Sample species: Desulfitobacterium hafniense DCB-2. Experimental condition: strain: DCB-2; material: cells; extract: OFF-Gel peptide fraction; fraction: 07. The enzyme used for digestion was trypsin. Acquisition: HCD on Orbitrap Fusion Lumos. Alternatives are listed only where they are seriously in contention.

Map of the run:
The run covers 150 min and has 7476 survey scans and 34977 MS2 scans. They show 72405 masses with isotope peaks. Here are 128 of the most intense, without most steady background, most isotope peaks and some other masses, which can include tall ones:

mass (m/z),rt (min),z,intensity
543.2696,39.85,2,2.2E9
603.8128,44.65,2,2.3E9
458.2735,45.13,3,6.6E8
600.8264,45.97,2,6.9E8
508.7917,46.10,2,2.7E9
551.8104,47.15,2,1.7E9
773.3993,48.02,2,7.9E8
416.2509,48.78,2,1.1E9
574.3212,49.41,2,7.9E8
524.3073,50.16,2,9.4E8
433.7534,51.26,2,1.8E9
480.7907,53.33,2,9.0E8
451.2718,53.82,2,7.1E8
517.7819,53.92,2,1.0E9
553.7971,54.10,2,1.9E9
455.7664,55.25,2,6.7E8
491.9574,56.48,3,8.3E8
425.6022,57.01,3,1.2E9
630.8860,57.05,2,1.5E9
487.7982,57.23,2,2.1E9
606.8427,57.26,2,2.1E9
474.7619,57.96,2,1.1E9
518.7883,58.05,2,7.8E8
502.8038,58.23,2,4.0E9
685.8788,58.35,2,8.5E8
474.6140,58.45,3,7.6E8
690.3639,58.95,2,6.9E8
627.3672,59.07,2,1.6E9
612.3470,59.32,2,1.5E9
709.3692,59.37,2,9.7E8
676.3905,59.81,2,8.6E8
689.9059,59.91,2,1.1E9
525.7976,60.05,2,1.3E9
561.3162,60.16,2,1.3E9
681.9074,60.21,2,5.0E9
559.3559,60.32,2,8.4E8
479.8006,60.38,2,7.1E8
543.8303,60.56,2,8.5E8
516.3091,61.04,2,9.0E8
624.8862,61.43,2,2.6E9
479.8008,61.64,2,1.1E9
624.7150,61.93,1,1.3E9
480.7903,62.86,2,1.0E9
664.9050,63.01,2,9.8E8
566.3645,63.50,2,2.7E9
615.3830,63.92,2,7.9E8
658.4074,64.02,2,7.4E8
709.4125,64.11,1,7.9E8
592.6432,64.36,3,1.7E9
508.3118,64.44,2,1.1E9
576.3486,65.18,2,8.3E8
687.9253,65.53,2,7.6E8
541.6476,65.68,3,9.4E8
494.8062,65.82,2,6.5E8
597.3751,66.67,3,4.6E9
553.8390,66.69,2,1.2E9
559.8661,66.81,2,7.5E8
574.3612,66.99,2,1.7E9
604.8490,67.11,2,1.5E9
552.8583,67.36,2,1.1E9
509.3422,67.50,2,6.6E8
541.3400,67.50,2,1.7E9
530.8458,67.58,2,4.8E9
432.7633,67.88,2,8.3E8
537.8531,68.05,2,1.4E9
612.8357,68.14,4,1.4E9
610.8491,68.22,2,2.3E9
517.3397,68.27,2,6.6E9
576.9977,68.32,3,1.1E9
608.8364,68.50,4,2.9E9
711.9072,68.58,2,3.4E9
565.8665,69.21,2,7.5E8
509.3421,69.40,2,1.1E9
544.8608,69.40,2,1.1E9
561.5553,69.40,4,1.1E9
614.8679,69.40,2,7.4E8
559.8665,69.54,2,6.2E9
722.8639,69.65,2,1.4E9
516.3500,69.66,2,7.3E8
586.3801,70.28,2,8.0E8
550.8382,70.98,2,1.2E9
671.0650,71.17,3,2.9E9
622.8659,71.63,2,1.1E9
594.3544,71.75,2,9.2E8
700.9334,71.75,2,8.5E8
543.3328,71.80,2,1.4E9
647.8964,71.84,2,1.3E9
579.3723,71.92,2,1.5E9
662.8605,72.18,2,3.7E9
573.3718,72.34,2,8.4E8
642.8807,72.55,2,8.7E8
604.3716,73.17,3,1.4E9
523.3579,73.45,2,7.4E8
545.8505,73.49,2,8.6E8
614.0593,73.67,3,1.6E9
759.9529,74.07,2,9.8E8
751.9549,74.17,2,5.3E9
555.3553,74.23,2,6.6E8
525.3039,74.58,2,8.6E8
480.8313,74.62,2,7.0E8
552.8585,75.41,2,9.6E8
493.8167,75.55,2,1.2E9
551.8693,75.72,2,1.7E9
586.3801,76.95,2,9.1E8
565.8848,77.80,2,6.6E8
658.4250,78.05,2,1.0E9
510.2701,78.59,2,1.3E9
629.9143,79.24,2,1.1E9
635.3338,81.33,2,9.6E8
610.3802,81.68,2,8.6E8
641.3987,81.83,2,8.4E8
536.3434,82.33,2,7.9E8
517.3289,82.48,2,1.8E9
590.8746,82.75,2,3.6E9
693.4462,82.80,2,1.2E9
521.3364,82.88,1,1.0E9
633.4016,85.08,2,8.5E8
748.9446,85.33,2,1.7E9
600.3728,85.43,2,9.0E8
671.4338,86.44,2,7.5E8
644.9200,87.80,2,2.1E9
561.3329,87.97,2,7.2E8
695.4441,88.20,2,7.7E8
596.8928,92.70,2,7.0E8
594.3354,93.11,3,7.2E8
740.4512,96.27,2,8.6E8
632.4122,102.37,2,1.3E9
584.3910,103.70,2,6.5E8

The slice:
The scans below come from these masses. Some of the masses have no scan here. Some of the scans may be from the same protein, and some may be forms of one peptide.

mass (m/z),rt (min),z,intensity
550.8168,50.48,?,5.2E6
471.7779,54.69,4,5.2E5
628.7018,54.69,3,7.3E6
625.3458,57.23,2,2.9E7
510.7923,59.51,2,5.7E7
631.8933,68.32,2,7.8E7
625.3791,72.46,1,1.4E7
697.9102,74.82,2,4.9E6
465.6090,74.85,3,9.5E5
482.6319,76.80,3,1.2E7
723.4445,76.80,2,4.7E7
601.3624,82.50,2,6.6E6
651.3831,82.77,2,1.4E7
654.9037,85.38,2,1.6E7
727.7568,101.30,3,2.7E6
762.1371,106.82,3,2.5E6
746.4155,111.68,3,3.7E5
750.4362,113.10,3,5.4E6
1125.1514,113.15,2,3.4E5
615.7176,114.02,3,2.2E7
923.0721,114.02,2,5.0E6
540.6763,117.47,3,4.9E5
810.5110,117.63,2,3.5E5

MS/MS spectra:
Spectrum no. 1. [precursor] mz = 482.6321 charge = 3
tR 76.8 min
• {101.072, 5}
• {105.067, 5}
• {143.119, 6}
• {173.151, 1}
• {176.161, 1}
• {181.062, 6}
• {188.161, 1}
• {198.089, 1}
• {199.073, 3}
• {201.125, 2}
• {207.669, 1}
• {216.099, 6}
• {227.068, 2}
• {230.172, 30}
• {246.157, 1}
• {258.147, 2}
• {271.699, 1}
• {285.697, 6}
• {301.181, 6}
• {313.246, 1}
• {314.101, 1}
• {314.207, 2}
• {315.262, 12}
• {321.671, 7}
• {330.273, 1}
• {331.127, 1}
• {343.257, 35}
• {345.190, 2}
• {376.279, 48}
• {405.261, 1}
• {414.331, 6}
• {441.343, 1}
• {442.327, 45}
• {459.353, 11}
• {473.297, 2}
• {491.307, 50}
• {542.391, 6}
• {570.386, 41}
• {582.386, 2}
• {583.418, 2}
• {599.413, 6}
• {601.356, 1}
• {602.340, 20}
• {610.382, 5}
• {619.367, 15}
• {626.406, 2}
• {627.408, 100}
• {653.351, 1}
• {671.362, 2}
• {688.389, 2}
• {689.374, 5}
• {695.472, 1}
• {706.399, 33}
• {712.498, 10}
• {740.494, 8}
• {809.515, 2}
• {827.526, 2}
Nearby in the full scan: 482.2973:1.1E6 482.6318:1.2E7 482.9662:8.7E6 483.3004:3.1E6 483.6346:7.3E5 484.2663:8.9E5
Interpretation: (tmt)-LVQGISQDK(tmt) (confidence 99%)
Source protein: Nucleotide-binding protein Dhaf_3127 (Dhaf_3127, B8G089)
Annotation: Imm-Q (101.072), int SQ-H2O (198.089), int IS (201.125), int SQ (216.099), tag ion (230.172), y2++ (246.157), int GIS (258.147), y3-H2O++ (301.181), a1+ (315.262), int SQD (331.127), b1+ (343.257), y4-NH3++ (345.190), y1+ (376.279), a2+ (414.331), b2+ (442.327), y2-H2O+ (473.297), y2+ (491.307), a3+ (542.391), b3+ (570.386), a4+ (599.413), y3-H2O+ (601.356), y3-NH3+ (602.340), b4-NH3+ (610.382), y3+ (619.367), b4+ (627.408), y4-H2O+ (688.389), y4-NH3+ (689.374), y4+ (706.399), a5+ (712.498), b5+ (740.494), b6-H2O+ (809.515), b6+ (827.526)

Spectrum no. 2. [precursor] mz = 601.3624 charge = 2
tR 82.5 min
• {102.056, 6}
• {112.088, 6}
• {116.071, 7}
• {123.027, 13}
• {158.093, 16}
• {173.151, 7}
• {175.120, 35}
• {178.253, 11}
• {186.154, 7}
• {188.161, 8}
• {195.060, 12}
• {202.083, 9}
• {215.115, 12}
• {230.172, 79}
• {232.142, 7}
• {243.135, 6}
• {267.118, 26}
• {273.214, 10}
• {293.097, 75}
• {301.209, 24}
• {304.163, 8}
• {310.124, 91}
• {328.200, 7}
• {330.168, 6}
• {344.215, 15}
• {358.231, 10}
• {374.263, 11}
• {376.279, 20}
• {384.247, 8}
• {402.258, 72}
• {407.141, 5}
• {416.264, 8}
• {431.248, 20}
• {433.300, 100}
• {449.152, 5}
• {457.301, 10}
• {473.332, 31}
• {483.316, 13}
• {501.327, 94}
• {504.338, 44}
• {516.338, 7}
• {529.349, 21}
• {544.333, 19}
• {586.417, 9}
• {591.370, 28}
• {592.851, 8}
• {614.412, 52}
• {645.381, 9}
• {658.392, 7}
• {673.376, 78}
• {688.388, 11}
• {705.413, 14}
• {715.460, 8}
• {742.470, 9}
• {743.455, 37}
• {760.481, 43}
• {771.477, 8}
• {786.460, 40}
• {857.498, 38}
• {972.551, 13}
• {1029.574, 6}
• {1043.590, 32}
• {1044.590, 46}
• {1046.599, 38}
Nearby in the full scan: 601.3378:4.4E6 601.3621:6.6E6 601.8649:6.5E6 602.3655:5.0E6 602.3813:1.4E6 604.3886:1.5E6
Interpretation: (tmt)-NSLELALGR (confidence 99%)
Source protein: Sigma54 specific transcriptional regulator, Fis family (Dhaf_4608, B8FXK8)
Annotation: Imm-E (102.056), Imm-R-NH3 (112.088), y1-NH3+ (158.093), y1+ (175.120), y2-NH3+ (215.115), tag ion (230.172), y2+ (232.142), y3-NH3+ (328.200), int SLE (330.168), b1+ (344.215), y4+ (416.264), b2+ (431.248), a3+ (516.338), y5+ (529.349), b3+ (544.333), p-NH3++ (592.851), a4+ (645.381), y6+ (658.392), b4+ (673.376), y7+ (771.477), b5+ (786.460), b6+ (857.498)

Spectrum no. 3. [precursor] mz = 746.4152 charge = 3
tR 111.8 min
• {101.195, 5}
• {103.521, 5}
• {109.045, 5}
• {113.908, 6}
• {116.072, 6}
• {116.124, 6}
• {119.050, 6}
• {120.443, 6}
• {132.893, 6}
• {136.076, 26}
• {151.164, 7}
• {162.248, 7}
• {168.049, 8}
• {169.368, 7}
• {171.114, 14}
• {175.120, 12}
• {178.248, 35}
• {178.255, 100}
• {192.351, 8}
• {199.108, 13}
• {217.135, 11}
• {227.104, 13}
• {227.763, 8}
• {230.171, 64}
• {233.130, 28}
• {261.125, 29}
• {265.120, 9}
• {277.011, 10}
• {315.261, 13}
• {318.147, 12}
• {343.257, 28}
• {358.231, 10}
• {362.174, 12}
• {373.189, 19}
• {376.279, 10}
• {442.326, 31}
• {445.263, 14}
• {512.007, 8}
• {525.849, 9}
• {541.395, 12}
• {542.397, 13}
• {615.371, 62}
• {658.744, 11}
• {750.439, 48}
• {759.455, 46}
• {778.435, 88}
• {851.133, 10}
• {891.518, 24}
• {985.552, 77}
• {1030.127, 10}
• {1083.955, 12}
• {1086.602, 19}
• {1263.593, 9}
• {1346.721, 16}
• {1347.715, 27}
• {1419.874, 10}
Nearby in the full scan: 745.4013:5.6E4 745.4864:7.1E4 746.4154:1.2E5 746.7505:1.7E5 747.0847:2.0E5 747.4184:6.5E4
Interpretation: (tmt)-QSLGYIPYTPEPFQIVR (confidence 98%)
Source protein: Outer membrane efflux protein (Dhaf_4480, B8FWI3)
Annotation: Imm-Y (136.076), y1+ (175.120), tag ion (230.171), b1+ (358.231), int PYT (362.174), int PFQ (373.189), b2+ (445.263), b4+ (615.371), a5+ (750.439), y6+ (759.455), b5+ (778.435), b6+ (891.518), y8+ (985.552), y9+ (1086.602), y11+ (1346.721)

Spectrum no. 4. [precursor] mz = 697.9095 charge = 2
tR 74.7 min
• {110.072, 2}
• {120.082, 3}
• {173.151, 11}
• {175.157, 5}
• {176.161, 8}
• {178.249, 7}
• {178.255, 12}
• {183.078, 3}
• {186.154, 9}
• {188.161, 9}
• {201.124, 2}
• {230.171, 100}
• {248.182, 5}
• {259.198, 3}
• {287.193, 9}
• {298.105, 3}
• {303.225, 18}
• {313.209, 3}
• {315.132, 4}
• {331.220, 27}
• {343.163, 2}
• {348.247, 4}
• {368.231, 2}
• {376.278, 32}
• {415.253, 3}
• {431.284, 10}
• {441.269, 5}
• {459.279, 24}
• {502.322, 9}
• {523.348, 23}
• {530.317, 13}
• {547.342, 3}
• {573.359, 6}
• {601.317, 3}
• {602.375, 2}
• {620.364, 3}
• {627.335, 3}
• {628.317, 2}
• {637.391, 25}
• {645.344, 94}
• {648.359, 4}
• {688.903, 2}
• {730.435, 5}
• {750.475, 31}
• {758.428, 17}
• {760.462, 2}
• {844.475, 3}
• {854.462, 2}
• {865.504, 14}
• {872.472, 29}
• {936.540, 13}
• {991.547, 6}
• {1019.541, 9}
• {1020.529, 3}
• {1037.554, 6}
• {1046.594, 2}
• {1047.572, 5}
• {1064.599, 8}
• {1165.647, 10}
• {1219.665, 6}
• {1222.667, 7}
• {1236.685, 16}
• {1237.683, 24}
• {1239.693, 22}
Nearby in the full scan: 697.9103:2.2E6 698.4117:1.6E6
Interpretation: (tmt)-TQADINFK(tmt) (confidence 99%)
Source protein: Outer membrane efflux protein (Dhaf_4480, B8FWI3)
Annotation: Imm-F (120.082), tag ion (230.171), a1+ (303.225), int QAD (315.132), b1+ (331.220), int DIN (343.163), y1+ (376.278), a2+ (431.284), b2-H2O+ (441.269), b2+ (459.279), a3+ (502.322), y2+ (523.348), b3+ (530.317), y3-NH3+ (620.364), b4-H2O+ (627.335), b4-NH3+ (628.317), y3+ (637.391), b4+ (645.344), p-H2O++ (688.903), a5+ (730.435), y4+ (750.475), b5+ (758.428), a6+ (844.475), b6-H2O+ (854.462), y5+ (865.504), b6+ (872.472), y6+ (936.540), a7+ (991.547), b7+ (1019.541), y7-H2O+ (1046.594), y7-NH3+ (1047.572), y7+ (1064.599)

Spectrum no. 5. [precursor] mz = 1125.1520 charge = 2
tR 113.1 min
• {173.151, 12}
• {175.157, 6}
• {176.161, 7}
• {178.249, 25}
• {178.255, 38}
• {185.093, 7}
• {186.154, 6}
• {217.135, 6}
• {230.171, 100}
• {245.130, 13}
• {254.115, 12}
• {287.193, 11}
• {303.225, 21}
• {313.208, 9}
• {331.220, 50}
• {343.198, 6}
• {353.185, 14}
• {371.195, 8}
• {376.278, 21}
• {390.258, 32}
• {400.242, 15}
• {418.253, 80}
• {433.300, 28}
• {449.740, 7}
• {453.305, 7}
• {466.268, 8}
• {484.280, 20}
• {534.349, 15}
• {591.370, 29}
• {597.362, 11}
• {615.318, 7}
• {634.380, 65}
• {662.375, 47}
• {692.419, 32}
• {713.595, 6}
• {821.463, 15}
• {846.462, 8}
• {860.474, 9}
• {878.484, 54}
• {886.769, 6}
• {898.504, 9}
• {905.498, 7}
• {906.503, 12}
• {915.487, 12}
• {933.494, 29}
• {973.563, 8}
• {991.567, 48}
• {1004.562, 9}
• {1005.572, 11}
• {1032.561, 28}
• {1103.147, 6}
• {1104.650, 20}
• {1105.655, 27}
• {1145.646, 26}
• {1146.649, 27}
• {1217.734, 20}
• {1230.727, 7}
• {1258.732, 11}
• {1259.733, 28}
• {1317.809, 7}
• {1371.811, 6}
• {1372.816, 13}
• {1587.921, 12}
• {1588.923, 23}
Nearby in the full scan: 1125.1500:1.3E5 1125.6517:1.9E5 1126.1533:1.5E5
Interpretation: (tmt)-TSPFPSSVLLLGETGTGK(tmt) (confidence 99%)
Source protein: Sigma54 specific transcriptional regulator, Fis family (Dhaf_4608, B8FXK8)
Annotation: int SP (185.093), int PF-CO (217.135), tag ion (230.171), int PF (245.130), a1+ (303.225), b1+ (331.220), int PSSV (371.195), y1+ (376.278), a2+ (390.258), b2-H2O+ (400.242), b2+ (418.253), y2+ (433.300), int PSSVL (484.280), y3+ (534.349), y4+ (591.370), int PSSVLL (597.362), int PFPSSV (615.318), a4+ (634.380), b4+ (662.375), y5+ (692.419), y6+ (821.463), b6+ (846.462), y7-H2O+ (860.474), y7+ (878.484), a7+ (905.498), b7-H2O+ (915.487), b7+ (933.494), y8-H2O+ (973.563), y8+ (991.567), a8+ (1004.562), b8+ (1032.561), y9+ (1104.650), y9+ M+1 (1105.655), b9+ (1145.646), b9+ M+1 (1146.649), y10+ (1217.734), b10+ (1258.732), b11+ (1371.811), y14+ (1587.921), y14+ M+1 (1588.923)

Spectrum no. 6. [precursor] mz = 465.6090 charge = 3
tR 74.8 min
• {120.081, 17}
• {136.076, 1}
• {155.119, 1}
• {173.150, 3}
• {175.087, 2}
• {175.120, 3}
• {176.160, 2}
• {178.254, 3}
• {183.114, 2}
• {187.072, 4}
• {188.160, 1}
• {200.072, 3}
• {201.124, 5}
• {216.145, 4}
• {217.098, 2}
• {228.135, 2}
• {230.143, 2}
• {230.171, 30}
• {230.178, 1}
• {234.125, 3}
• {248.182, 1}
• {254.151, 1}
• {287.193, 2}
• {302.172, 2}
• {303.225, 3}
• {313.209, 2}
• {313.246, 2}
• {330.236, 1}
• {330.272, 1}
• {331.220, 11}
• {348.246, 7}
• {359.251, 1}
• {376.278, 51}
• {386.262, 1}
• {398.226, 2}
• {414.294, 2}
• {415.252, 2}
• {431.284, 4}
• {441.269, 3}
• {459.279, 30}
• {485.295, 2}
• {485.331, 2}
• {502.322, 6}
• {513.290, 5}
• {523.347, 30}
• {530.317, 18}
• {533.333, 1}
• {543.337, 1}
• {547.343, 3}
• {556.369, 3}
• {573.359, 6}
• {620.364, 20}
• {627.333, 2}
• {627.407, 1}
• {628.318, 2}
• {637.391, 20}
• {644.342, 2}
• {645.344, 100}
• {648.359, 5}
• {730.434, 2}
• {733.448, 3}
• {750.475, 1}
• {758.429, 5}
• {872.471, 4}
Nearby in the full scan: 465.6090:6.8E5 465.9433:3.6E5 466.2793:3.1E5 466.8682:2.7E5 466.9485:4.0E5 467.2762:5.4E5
The same neutral mass as scan 4, in a different charge state and at about the same time. Recurring here: scan 4's b3+, b4+, b5+, b6+, y1+, y2+, y3+ and y4+.
Interpretation: (tmt)-TQADINFK(tmt) (confidence 99%)
Source protein: Outer membrane efflux protein (Dhaf_4480, B8FWI3)
Annotation: Imm-F (120.081), int AD (187.072), int IN (228.135), tag ion (230.171), a1+ (303.225), b1+ (331.220), y1-NH3+ (359.251), y1+ (376.278), a2+ (431.284), b2-H2O+ (441.269), b2+ (459.279), a3+ (502.322), b3-NH3+ (513.290), y2+ (523.347), b3+ (530.317), y3-NH3+ (620.364), b4-H2O+ (627.333), b4-NH3+ (628.318), y3+ (637.391), b4+ (645.344), a5+ (730.434), y4-NH3+ (733.448), y4+ (750.475), b5+ (758.429), b6+ (872.471)

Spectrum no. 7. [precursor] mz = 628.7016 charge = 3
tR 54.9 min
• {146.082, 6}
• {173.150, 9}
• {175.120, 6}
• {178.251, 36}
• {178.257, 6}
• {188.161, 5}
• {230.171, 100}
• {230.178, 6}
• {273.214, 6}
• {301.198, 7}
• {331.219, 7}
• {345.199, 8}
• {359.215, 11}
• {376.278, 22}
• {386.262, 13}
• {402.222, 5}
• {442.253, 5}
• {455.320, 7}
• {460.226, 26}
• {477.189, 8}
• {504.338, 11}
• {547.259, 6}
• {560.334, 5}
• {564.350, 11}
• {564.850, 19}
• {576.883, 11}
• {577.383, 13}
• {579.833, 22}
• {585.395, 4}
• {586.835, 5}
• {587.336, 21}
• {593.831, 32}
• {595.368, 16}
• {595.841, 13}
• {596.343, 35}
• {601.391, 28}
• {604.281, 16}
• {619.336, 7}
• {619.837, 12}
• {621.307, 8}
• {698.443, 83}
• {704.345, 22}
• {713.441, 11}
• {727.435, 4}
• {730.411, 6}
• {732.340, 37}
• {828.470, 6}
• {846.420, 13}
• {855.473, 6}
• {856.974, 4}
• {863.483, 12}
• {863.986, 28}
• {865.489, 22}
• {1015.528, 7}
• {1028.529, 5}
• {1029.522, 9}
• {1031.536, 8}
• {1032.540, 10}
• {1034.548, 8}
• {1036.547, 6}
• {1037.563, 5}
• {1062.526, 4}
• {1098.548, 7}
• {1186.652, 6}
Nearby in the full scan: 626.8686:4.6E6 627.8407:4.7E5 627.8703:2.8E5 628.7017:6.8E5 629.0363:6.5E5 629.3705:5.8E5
Interpretation: (tmt)-DDSGQPK(tmt)PPQK(tmt) (confidence 99%)
Source protein: Sigma54 specific transcriptional regulator, Fis family (Dhaf_4608, B8FXK8)
Annotation: tag ion (230.171), y3++ (301.198), b1+ (345.199), y1+ (376.278), b2+ (460.226), y2+ (504.338), b3+ (547.259), y6++ (576.883), y6++ M+1 (577.383), b7++ (593.831), y3+ (601.391), b4+ (604.281), y4+ (698.443), a5+ (704.345), b5+ (732.340), b7+ (1186.652)

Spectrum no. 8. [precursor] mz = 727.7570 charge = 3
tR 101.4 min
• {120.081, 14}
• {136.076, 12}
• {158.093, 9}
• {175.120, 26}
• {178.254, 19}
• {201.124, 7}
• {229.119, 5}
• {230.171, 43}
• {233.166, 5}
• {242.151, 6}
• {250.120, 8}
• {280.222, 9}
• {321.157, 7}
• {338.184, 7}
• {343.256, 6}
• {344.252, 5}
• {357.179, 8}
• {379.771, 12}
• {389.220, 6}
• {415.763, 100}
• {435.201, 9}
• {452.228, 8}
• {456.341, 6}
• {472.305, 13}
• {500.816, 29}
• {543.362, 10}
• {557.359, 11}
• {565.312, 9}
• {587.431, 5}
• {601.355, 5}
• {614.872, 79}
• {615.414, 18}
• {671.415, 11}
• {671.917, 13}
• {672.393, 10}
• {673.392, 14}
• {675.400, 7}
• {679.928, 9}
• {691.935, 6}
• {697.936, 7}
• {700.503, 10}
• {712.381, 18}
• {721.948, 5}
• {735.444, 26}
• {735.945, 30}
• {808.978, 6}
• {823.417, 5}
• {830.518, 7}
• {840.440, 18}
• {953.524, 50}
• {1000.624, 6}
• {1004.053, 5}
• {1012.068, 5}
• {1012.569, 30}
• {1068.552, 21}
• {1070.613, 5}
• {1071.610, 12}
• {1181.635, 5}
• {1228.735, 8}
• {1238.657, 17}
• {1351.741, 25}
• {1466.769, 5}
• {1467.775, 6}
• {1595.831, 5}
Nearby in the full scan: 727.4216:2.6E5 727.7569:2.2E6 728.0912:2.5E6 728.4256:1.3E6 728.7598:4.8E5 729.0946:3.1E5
Interpretation: (tmt)-K(tmt)QDLGIDLQFINYR (confidence 99%)
Source protein: Nucleotide-binding protein Dhaf_3127 (Dhaf_3127, B8G089)
Annotation: Imm-F (120.081), Imm-Y (136.076), y1-NH3+ (158.093), y1+ (175.120), int DL-CO (201.124), int DL (229.119), tag ion (230.171), int LQ (242.151), y2-NH3+ (321.157), y2+ (338.184), int QDL (357.179), int LQF (389.220), b3++ (415.763), y3-NH3+ (435.201), y3+ (452.228), b4++ (472.305), b5++ (500.816), b6++ (557.359), y4+ (565.312), b1+ (587.431), b7++ (614.872), b8++ (671.415), b8++ M+1 (671.917), y5+ (712.381), b9++ (735.444), b9++ M+1 (735.945), b10++ (808.978), y6-NH3+ (823.417), b3+ (830.518), y6+ (840.440), y7+ (953.524), b5+ (1000.624), y8+ (1068.552), y9+ (1181.635), b7+ (1228.735), y10+ (1238.657), y11+ (1351.741), y12+ (1466.769), y12+ M+1 (1467.775)

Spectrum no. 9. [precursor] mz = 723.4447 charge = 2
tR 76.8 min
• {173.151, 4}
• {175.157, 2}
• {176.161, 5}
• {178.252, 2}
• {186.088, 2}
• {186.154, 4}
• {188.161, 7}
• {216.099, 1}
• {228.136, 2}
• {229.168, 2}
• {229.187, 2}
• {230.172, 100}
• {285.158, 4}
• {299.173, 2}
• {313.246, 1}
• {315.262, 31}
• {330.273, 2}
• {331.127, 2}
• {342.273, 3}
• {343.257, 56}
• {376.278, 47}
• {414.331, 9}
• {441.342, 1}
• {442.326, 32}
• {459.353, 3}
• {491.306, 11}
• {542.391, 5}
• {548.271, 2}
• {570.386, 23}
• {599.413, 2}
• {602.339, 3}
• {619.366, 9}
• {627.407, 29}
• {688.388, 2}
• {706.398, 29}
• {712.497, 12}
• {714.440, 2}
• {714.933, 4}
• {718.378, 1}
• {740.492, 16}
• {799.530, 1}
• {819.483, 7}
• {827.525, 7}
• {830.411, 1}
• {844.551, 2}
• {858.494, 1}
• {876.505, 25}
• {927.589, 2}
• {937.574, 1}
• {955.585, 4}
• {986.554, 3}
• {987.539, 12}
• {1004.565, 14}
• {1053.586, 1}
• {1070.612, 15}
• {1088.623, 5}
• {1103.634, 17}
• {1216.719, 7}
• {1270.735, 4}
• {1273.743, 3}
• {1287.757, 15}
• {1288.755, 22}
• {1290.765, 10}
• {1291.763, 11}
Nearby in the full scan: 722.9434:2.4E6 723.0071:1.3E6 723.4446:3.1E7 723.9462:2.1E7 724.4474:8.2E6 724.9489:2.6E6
Same neutral mass as scan 1, in a different charge state and at about the same time. The peaks in common include scan 1's b3+, b4+, b5+, b6+, y1+, y2+, y3+ and y4+.
Interpretation: (tmt)-LVQGISQDK(tmt) (confidence 99%)
Source protein: Nucleotide-binding protein Dhaf_3127 (Dhaf_3127, B8G089)
Annotation: int QG (186.088), int SQ (216.099), int VQ (228.136), tag ion (230.172), int VQG (285.158), int QGI (299.173), a1+ (315.262), int SQD (331.127), b1+ (343.257), y1+ (376.278), a2+ (414.331), b2+ (442.326), y2+ (491.306), a3+ (542.391), b3+ (570.386), a4+ (599.413), y3-NH3+ (602.339), y3+ (619.366), b4+ (627.407), y4-H2O+ (688.388), y4+ (706.398), a5+ (712.497), p-H2O++ (714.440), p-NH3++ (714.933), b5+ (740.492), a6+ (799.530), y5+ (819.483), b6+ (827.525), y6-H2O+ (858.494), y6+ (876.505), a7+ (927.589), b7-H2O+ (937.574), b7+ (955.585), y7-H2O+ (986.554), y7-NH3+ (987.539), y7+ (1004.565), b8-NH3+ (1053.586), b8+ (1070.612), y8+ (1103.634)

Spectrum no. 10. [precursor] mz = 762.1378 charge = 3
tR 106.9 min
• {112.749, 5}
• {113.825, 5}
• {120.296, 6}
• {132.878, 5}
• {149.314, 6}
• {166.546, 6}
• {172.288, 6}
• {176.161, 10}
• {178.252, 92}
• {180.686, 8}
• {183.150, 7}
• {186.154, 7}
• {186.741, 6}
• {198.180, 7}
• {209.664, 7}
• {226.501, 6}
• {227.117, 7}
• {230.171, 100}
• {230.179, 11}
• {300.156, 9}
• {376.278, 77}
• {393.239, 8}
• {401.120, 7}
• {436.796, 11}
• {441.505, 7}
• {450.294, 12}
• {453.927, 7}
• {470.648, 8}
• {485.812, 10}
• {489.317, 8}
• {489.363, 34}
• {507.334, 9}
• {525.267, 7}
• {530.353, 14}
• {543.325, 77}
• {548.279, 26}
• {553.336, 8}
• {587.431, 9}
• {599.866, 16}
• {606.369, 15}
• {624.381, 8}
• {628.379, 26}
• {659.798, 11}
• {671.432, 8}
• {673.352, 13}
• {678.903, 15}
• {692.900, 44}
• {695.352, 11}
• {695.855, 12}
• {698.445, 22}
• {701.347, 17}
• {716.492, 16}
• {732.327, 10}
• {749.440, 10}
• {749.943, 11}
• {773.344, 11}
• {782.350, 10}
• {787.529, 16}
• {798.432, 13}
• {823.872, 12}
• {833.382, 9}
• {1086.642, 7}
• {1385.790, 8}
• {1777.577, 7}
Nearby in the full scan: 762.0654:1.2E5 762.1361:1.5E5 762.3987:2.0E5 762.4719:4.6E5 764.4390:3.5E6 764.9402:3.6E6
Interpretation: (tmt)-K(tmt)SPQADLGELANLIK(tmt) (confidence 99%)
Source protein: UPF0210 protein Dhaf_1127 (Dhaf_1127, B8FZW3)
Annotation: tag ion (230.171), int ADL (300.156), y1+ (376.278), b4++ (450.294), b5++ (485.812), y2+ (489.363), int PQADL (525.267), b6++ (543.325), b1+ (587.431), b7++ (599.866), b8++ (628.379), b9++ (692.900), y4+ (716.492), b10++ (749.440), b10++ M+1 (749.943), y5+ (787.529)

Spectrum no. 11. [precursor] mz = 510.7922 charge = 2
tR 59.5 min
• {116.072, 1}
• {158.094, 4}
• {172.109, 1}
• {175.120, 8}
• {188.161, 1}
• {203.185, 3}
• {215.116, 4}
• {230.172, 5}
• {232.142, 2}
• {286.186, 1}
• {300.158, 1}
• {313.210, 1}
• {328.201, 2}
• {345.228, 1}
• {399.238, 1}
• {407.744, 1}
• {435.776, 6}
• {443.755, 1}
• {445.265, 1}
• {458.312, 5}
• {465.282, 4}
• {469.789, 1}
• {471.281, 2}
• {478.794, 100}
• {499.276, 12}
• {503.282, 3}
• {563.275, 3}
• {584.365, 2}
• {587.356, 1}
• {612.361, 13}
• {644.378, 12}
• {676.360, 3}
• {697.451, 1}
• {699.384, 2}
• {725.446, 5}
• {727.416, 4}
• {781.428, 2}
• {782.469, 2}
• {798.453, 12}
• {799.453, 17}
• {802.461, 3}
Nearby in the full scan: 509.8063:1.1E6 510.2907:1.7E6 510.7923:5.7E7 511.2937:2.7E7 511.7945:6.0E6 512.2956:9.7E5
Interpretation: (tmt)-M(ox)GELIGR (confidence 55%); alternatively (tmt)-M(ox)GEILGR (confidence 40%)
Source protein: UPF0210 protein Dhaf_1127 (Dhaf_1127, B8FZW3)
Annotation (top candidate): y1-NH3+ (158.094), y1+ (175.120), y2-NH3+ (215.116), tag ion (230.172), y2+ (232.142), y3-NH3+ (328.201), y3+ (345.228), y4+ (458.312), p-CH4SO++ (478.794), b3-CH4SO+ (499.276), b3+ (563.275), y5+ (587.356), b4-CH4SO+ (612.361), y6+ (644.378), b4+ (676.360), b5-CH4SO+ (725.446), b6-CH4SO+ (782.469)

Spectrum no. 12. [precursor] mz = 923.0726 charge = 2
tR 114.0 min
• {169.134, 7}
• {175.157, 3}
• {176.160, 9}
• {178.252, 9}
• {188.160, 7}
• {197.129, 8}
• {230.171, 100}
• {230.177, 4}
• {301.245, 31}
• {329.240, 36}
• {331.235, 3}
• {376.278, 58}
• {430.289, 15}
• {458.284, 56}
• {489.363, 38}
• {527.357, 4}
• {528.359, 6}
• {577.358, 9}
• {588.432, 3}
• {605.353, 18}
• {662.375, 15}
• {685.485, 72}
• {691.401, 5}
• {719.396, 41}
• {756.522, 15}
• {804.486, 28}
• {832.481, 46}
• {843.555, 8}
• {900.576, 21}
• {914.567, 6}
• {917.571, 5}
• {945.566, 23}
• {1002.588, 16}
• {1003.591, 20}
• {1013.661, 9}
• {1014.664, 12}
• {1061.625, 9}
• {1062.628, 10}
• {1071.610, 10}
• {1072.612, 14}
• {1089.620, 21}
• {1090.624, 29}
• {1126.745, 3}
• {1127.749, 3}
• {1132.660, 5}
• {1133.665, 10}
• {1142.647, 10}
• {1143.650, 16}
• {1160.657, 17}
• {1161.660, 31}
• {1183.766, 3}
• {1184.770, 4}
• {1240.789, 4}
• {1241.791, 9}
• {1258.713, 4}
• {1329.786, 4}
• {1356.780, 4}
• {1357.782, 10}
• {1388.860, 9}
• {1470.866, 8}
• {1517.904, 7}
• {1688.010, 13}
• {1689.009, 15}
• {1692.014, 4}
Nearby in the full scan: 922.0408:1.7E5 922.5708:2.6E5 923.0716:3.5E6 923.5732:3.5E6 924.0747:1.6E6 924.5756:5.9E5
Interpretation: (tmt)-VEFGGLLGSAPVIK(tmt) (confidence 99%)
Source protein: UPF0210 protein Dhaf_1127 (Dhaf_1127, B8FZW3)
Annotation: int PV-CO (169.134), int PV (197.129), tag ion (230.171), a1+ (301.245), b1+ (329.240), y1+ (376.278), a2+ (430.289), b2+ (458.284), y2+ (489.363), a3+ (577.358), y3+ (588.432), b3+ (605.353), b4+ (662.375), y4+ (685.485), a5+ (691.401), b5+ (719.396), y5+ (756.522), a6+ (804.486), b6+ (832.481), y6+ (843.555), y7+ (900.576), a7+ (917.571), b7+ (945.566), b8+ (1002.588), b8+ M+1 (1003.591), y8+ (1013.661), a9+ (1061.625), a9+ M+1 (1062.628), b9-H2O+ (1071.610), b9+ (1089.620), y9+ (1126.745), y9+ M+1 (1127.749), a10+ (1132.660), b10-H2O+ (1142.647), b10+ (1160.657), y10+ (1183.766), y10+ M+1 (1184.770), y11+ (1240.789), b12+ (1356.780)

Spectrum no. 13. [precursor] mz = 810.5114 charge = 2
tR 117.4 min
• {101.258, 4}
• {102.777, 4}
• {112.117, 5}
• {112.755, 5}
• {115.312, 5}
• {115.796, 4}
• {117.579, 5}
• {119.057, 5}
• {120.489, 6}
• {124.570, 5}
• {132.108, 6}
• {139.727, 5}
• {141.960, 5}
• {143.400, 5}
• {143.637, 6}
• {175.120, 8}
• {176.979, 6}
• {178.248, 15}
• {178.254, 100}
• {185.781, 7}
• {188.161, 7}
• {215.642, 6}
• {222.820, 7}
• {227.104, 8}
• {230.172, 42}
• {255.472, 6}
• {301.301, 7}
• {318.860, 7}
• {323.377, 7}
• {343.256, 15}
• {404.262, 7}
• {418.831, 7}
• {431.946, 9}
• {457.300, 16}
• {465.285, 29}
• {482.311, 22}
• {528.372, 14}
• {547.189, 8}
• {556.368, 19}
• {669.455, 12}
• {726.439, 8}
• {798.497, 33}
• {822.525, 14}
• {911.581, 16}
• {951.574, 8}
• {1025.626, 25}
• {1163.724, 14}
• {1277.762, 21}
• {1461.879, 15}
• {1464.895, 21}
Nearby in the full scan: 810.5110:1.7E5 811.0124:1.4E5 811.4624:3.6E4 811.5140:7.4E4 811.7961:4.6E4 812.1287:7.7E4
Interpretation: (tmt)-LNVIEINIPPLR (confidence 99%)
Source protein: Sigma54 specific transcriptional regulator, Fis family (Dhaf_4608, B8FXK8)
Annotation: y1+ (175.120), tag ion (230.172), b1+ (343.256), b2+ (457.300), y4-NH3+ (465.285), y4+ (482.311), a3+ (528.372), b3+ (556.368), b4+ (669.455), b5+ (798.497), y7+ (822.525), b6+ (911.581), y8+ (951.574), b7+ (1025.626), y10+ (1163.724), y11+ (1277.762)

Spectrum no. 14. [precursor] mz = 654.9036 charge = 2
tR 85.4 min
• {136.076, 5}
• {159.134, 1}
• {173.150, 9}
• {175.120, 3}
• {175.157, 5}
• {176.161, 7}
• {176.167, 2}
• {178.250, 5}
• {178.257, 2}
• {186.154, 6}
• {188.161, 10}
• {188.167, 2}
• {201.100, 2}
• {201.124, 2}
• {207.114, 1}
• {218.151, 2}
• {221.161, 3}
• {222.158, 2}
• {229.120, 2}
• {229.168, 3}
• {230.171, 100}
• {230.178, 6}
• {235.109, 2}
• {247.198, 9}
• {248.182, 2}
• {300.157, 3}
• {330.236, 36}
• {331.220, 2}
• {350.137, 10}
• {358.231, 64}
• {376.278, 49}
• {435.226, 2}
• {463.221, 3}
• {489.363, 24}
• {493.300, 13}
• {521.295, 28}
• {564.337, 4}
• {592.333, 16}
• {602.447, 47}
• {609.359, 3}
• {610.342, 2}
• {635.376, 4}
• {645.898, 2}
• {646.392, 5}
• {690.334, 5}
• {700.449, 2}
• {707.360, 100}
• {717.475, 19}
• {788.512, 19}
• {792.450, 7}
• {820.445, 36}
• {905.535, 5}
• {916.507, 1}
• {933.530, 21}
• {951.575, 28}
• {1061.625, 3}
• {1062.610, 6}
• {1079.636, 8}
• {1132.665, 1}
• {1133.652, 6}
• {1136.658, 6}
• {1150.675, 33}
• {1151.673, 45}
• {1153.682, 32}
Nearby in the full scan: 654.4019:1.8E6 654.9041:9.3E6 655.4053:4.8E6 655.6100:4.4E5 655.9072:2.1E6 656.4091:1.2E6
Interpretation: (tmt)-QYADLLK(tmt) (confidence 99%)
Source protein: Outer membrane efflux protein (Dhaf_4480, B8FWI3)
Annotation: Imm-Y (136.076), int DL-CO (201.124), int YA-CO (207.114), int DL (229.120), tag ion (230.171), int YA (235.109), int ADL (300.157), a1+ (330.236), int YAD (350.137), b1+ (358.231), y1+ (376.278), int YADL (463.221), y2+ (489.363), a2+ (493.300), b2+ (521.295), a3+ (564.337), b3+ (592.333), y3+ (602.447), p-H2O++ (645.898), p-NH3++ (646.392), b4-NH3+ (690.334), y4-NH3+ (700.449), b4+ (707.360), y4+ (717.475), y5+ (788.512), a5+ (792.450), b5+ (820.445), a6+ (905.535), b6-NH3+ (916.507), b6+ (933.530), y6+ (951.575)

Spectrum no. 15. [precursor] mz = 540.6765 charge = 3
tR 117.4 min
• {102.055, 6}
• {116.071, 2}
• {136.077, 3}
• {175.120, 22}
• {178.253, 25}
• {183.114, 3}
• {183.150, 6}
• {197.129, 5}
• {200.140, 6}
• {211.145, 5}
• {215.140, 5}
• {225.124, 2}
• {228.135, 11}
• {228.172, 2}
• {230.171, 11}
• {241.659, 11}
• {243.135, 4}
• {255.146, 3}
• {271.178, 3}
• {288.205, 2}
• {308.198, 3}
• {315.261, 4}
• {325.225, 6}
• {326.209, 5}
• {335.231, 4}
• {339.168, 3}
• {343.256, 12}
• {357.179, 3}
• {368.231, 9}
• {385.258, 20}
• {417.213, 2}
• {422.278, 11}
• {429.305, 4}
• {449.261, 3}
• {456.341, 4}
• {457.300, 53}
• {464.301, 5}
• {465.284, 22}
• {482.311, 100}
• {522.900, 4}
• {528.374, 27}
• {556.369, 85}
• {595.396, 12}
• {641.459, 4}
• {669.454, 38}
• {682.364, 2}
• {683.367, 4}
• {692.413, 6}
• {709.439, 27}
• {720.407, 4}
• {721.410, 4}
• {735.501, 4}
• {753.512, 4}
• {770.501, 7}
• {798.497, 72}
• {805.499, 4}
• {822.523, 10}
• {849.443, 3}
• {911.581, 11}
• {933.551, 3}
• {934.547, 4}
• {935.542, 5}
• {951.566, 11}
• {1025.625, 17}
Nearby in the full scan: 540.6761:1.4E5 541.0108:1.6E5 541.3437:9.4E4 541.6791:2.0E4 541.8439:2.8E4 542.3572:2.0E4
Same neutral mass as scan 13, in a different charge state and at about the same time. Shared peaks include scan 13's b4+, b5+, b6+, b7+, y1+, y4+, y7+ and y8+.
Interpretation: (tmt)-LNVIEINIPPLR (confidence 99%)
Source protein: Sigma54 specific transcriptional regulator, Fis family (Dhaf_4608, B8FXK8)
Annotation: Imm-E (102.055), y1+ (175.120), int IP-CO (183.150), int IN-CO (200.140), int IP (211.145), int IE-CO (215.140), int IE-H2O (225.124), int IN (228.135), tag ion (230.171), y4++ (241.659), int IE (243.135), y2-NH3+ (271.178), y2+ (288.205), int IPP (308.198), a1+ (315.261), int EIN-H2O (339.168), b1+ (343.256), int EIN (357.179), y3-NH3+ (368.231), y3+ (385.258), a2+ (429.305), b2+ (457.300), y4-H2O+ (464.301), y4-NH3+ (465.284), y4+ (482.311), a3+ (528.374), b3+ (556.369), y5+ (595.396), a4+ (641.459), b4+ (669.454), y6-NH3+ (692.413), y6+ (709.439), a5+ (770.501), b5+ (798.497), y7-NH3+ (805.499), y7+ (822.523), b6+ (911.581), y8-H2O+ (933.551), y8-NH3+ (934.547), y8+ (951.566), b7+ (1025.625)

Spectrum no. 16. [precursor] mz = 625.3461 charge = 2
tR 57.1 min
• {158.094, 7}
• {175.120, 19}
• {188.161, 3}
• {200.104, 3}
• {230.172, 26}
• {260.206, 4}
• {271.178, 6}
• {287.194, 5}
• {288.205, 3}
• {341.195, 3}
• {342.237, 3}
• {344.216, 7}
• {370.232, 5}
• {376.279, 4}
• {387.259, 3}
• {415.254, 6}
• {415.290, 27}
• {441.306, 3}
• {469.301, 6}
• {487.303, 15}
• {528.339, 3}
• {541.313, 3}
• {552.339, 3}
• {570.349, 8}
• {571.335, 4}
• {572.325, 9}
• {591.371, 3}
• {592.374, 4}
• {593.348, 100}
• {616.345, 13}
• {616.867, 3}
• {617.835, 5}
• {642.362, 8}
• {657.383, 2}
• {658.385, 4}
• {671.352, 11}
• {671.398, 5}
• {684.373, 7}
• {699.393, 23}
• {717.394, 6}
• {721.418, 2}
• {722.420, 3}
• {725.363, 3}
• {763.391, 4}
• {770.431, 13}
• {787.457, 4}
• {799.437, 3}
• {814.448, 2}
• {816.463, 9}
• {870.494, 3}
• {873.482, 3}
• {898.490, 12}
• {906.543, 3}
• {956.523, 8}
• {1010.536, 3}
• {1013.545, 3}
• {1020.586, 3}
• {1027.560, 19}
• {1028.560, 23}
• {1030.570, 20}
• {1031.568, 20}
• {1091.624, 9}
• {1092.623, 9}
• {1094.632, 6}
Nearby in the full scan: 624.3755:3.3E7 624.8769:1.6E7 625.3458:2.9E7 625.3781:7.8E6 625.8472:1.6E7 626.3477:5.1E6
Interpretation: (tmt)-GM(ox)VTEAQLR (confidence 99%)
Source protein: Outer membrane efflux protein (Dhaf_4480, B8FWI3)
Annotation: y1-NH3+ (158.094), y1+ (175.120), tag ion (230.172), y2-NH3+ (271.178), b1+ (287.194), y2+ (288.205), b2-CH4SO+ (370.232), b3-CH4SO+ (469.301), y4+ (487.303), b4-CH4SO+ (570.349), p-CH4SO++ (593.348), y5+ (616.345), b5-CH4SO+ (699.393), y6+ (717.394), b5+ (763.391), b6-CH4SO+ (770.431), y7-NH3+ (799.437), y7+ (816.463), b7-CH4SO+ (898.490)

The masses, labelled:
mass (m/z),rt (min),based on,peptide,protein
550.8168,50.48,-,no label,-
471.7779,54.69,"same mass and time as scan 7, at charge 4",(tmt)-DDSGQPK(tmt)PPQK(tmt),"Sigma54 specific transcriptional regulator, Fis family (B8FXK8)"
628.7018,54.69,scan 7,(tmt)-DDSGQPK(tmt)PPQK(tmt),"Sigma54 specific transcriptional regulator, Fis family (B8FXK8)"
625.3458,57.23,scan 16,(tmt)-GM(ox)VTEAQLR,Outer membrane efflux protein (B8FWI3)
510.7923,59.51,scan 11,(tmt)-M(ox)GELIGR (I or L uncertain),UPF0210 protein Dhaf_1127 (B8FZW3)
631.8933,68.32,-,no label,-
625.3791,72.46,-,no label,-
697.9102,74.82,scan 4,(tmt)-TQADINFK(tmt),Outer membrane efflux protein (B8FWI3)
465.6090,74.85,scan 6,(tmt)-TQADINFK(tmt),Outer membrane efflux protein (B8FWI3)
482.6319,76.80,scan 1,(tmt)-LVQGISQDK(tmt),Dhaf_3127
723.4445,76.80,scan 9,(tmt)-LVQGISQDK(tmt),Dhaf_3127
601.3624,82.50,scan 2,(tmt)-NSLELALGR,"Sigma54 specific transcriptional regulator, Fis family (B8FXK8)"
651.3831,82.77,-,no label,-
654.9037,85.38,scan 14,(tmt)-QYADLLK(tmt),Outer membrane efflux protein (B8FWI3)
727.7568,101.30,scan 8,(tmt)-K(tmt)QDLGIDLQFINYR,Dhaf_3127
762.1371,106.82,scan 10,(tmt)-K(tmt)SPQADLGELANLIK(tmt),UPF0210 protein Dhaf_1127 (B8FZW3)
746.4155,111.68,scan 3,(tmt)-QSLGYIPYTPEPFQIVR,Outer membrane efflux protein (B8FWI3)
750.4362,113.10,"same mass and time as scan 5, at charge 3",(tmt)-TSPFPSSVLLLGETGTGK(tmt),"Sigma54 specific transcriptional regulator, Fis family (B8FXK8)"
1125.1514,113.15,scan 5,(tmt)-TSPFPSSVLLLGETGTGK(tmt),"Sigma54 specific transcriptional regulator, Fis family (B8FXK8)"
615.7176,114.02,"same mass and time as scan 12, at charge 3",(tmt)-VEFGGLLGSAPVIK(tmt),UPF0210 protein Dhaf_1127 (B8FZW3)
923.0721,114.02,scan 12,(tmt)-VEFGGLLGSAPVIK(tmt),UPF0210 protein Dhaf_1127 (B8FZW3)
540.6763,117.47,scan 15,(tmt)-LNVIEINIPPLR,"Sigma54 specific transcriptional regulator, Fis family (B8FXK8)"
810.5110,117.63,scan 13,(tmt)-LNVIEINIPPLR,"Sigma54 specific transcriptional regulator, Fis family (B8FXK8)"

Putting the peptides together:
- Scans 1, 8 and 9: 2 peptides of Nucleotide-binding protein Dhaf_3127 (Dhaf_3127, B8G089). These scans cover residues 99-107 and 150-163 of its 163 residues.
- Scans 2, 5, 7, 13 and 15: 4 peptides of Sigma54 specific transcriptional regulator, Fis family (Dhaf_4608, B8FXK8). These scans cover residues 269-279, 301-309, 364-381 and 508-519 of its 666 residues.
- Scans 3, 4, 6, 14 and 16: 4 peptides of Outer membrane efflux protein (Dhaf_4480, B8FWI3). These scans cover residues 70-86, 120-126, 155-163 and 340-347 of its 372 residues.
- Scans 10, 11 and 12: 3 peptides of UPF0210 protein Dhaf_1127 (Dhaf_1127, B8FZW3). These scans cover residues 233-247, 256-262 and 417-430 of its 455 residues.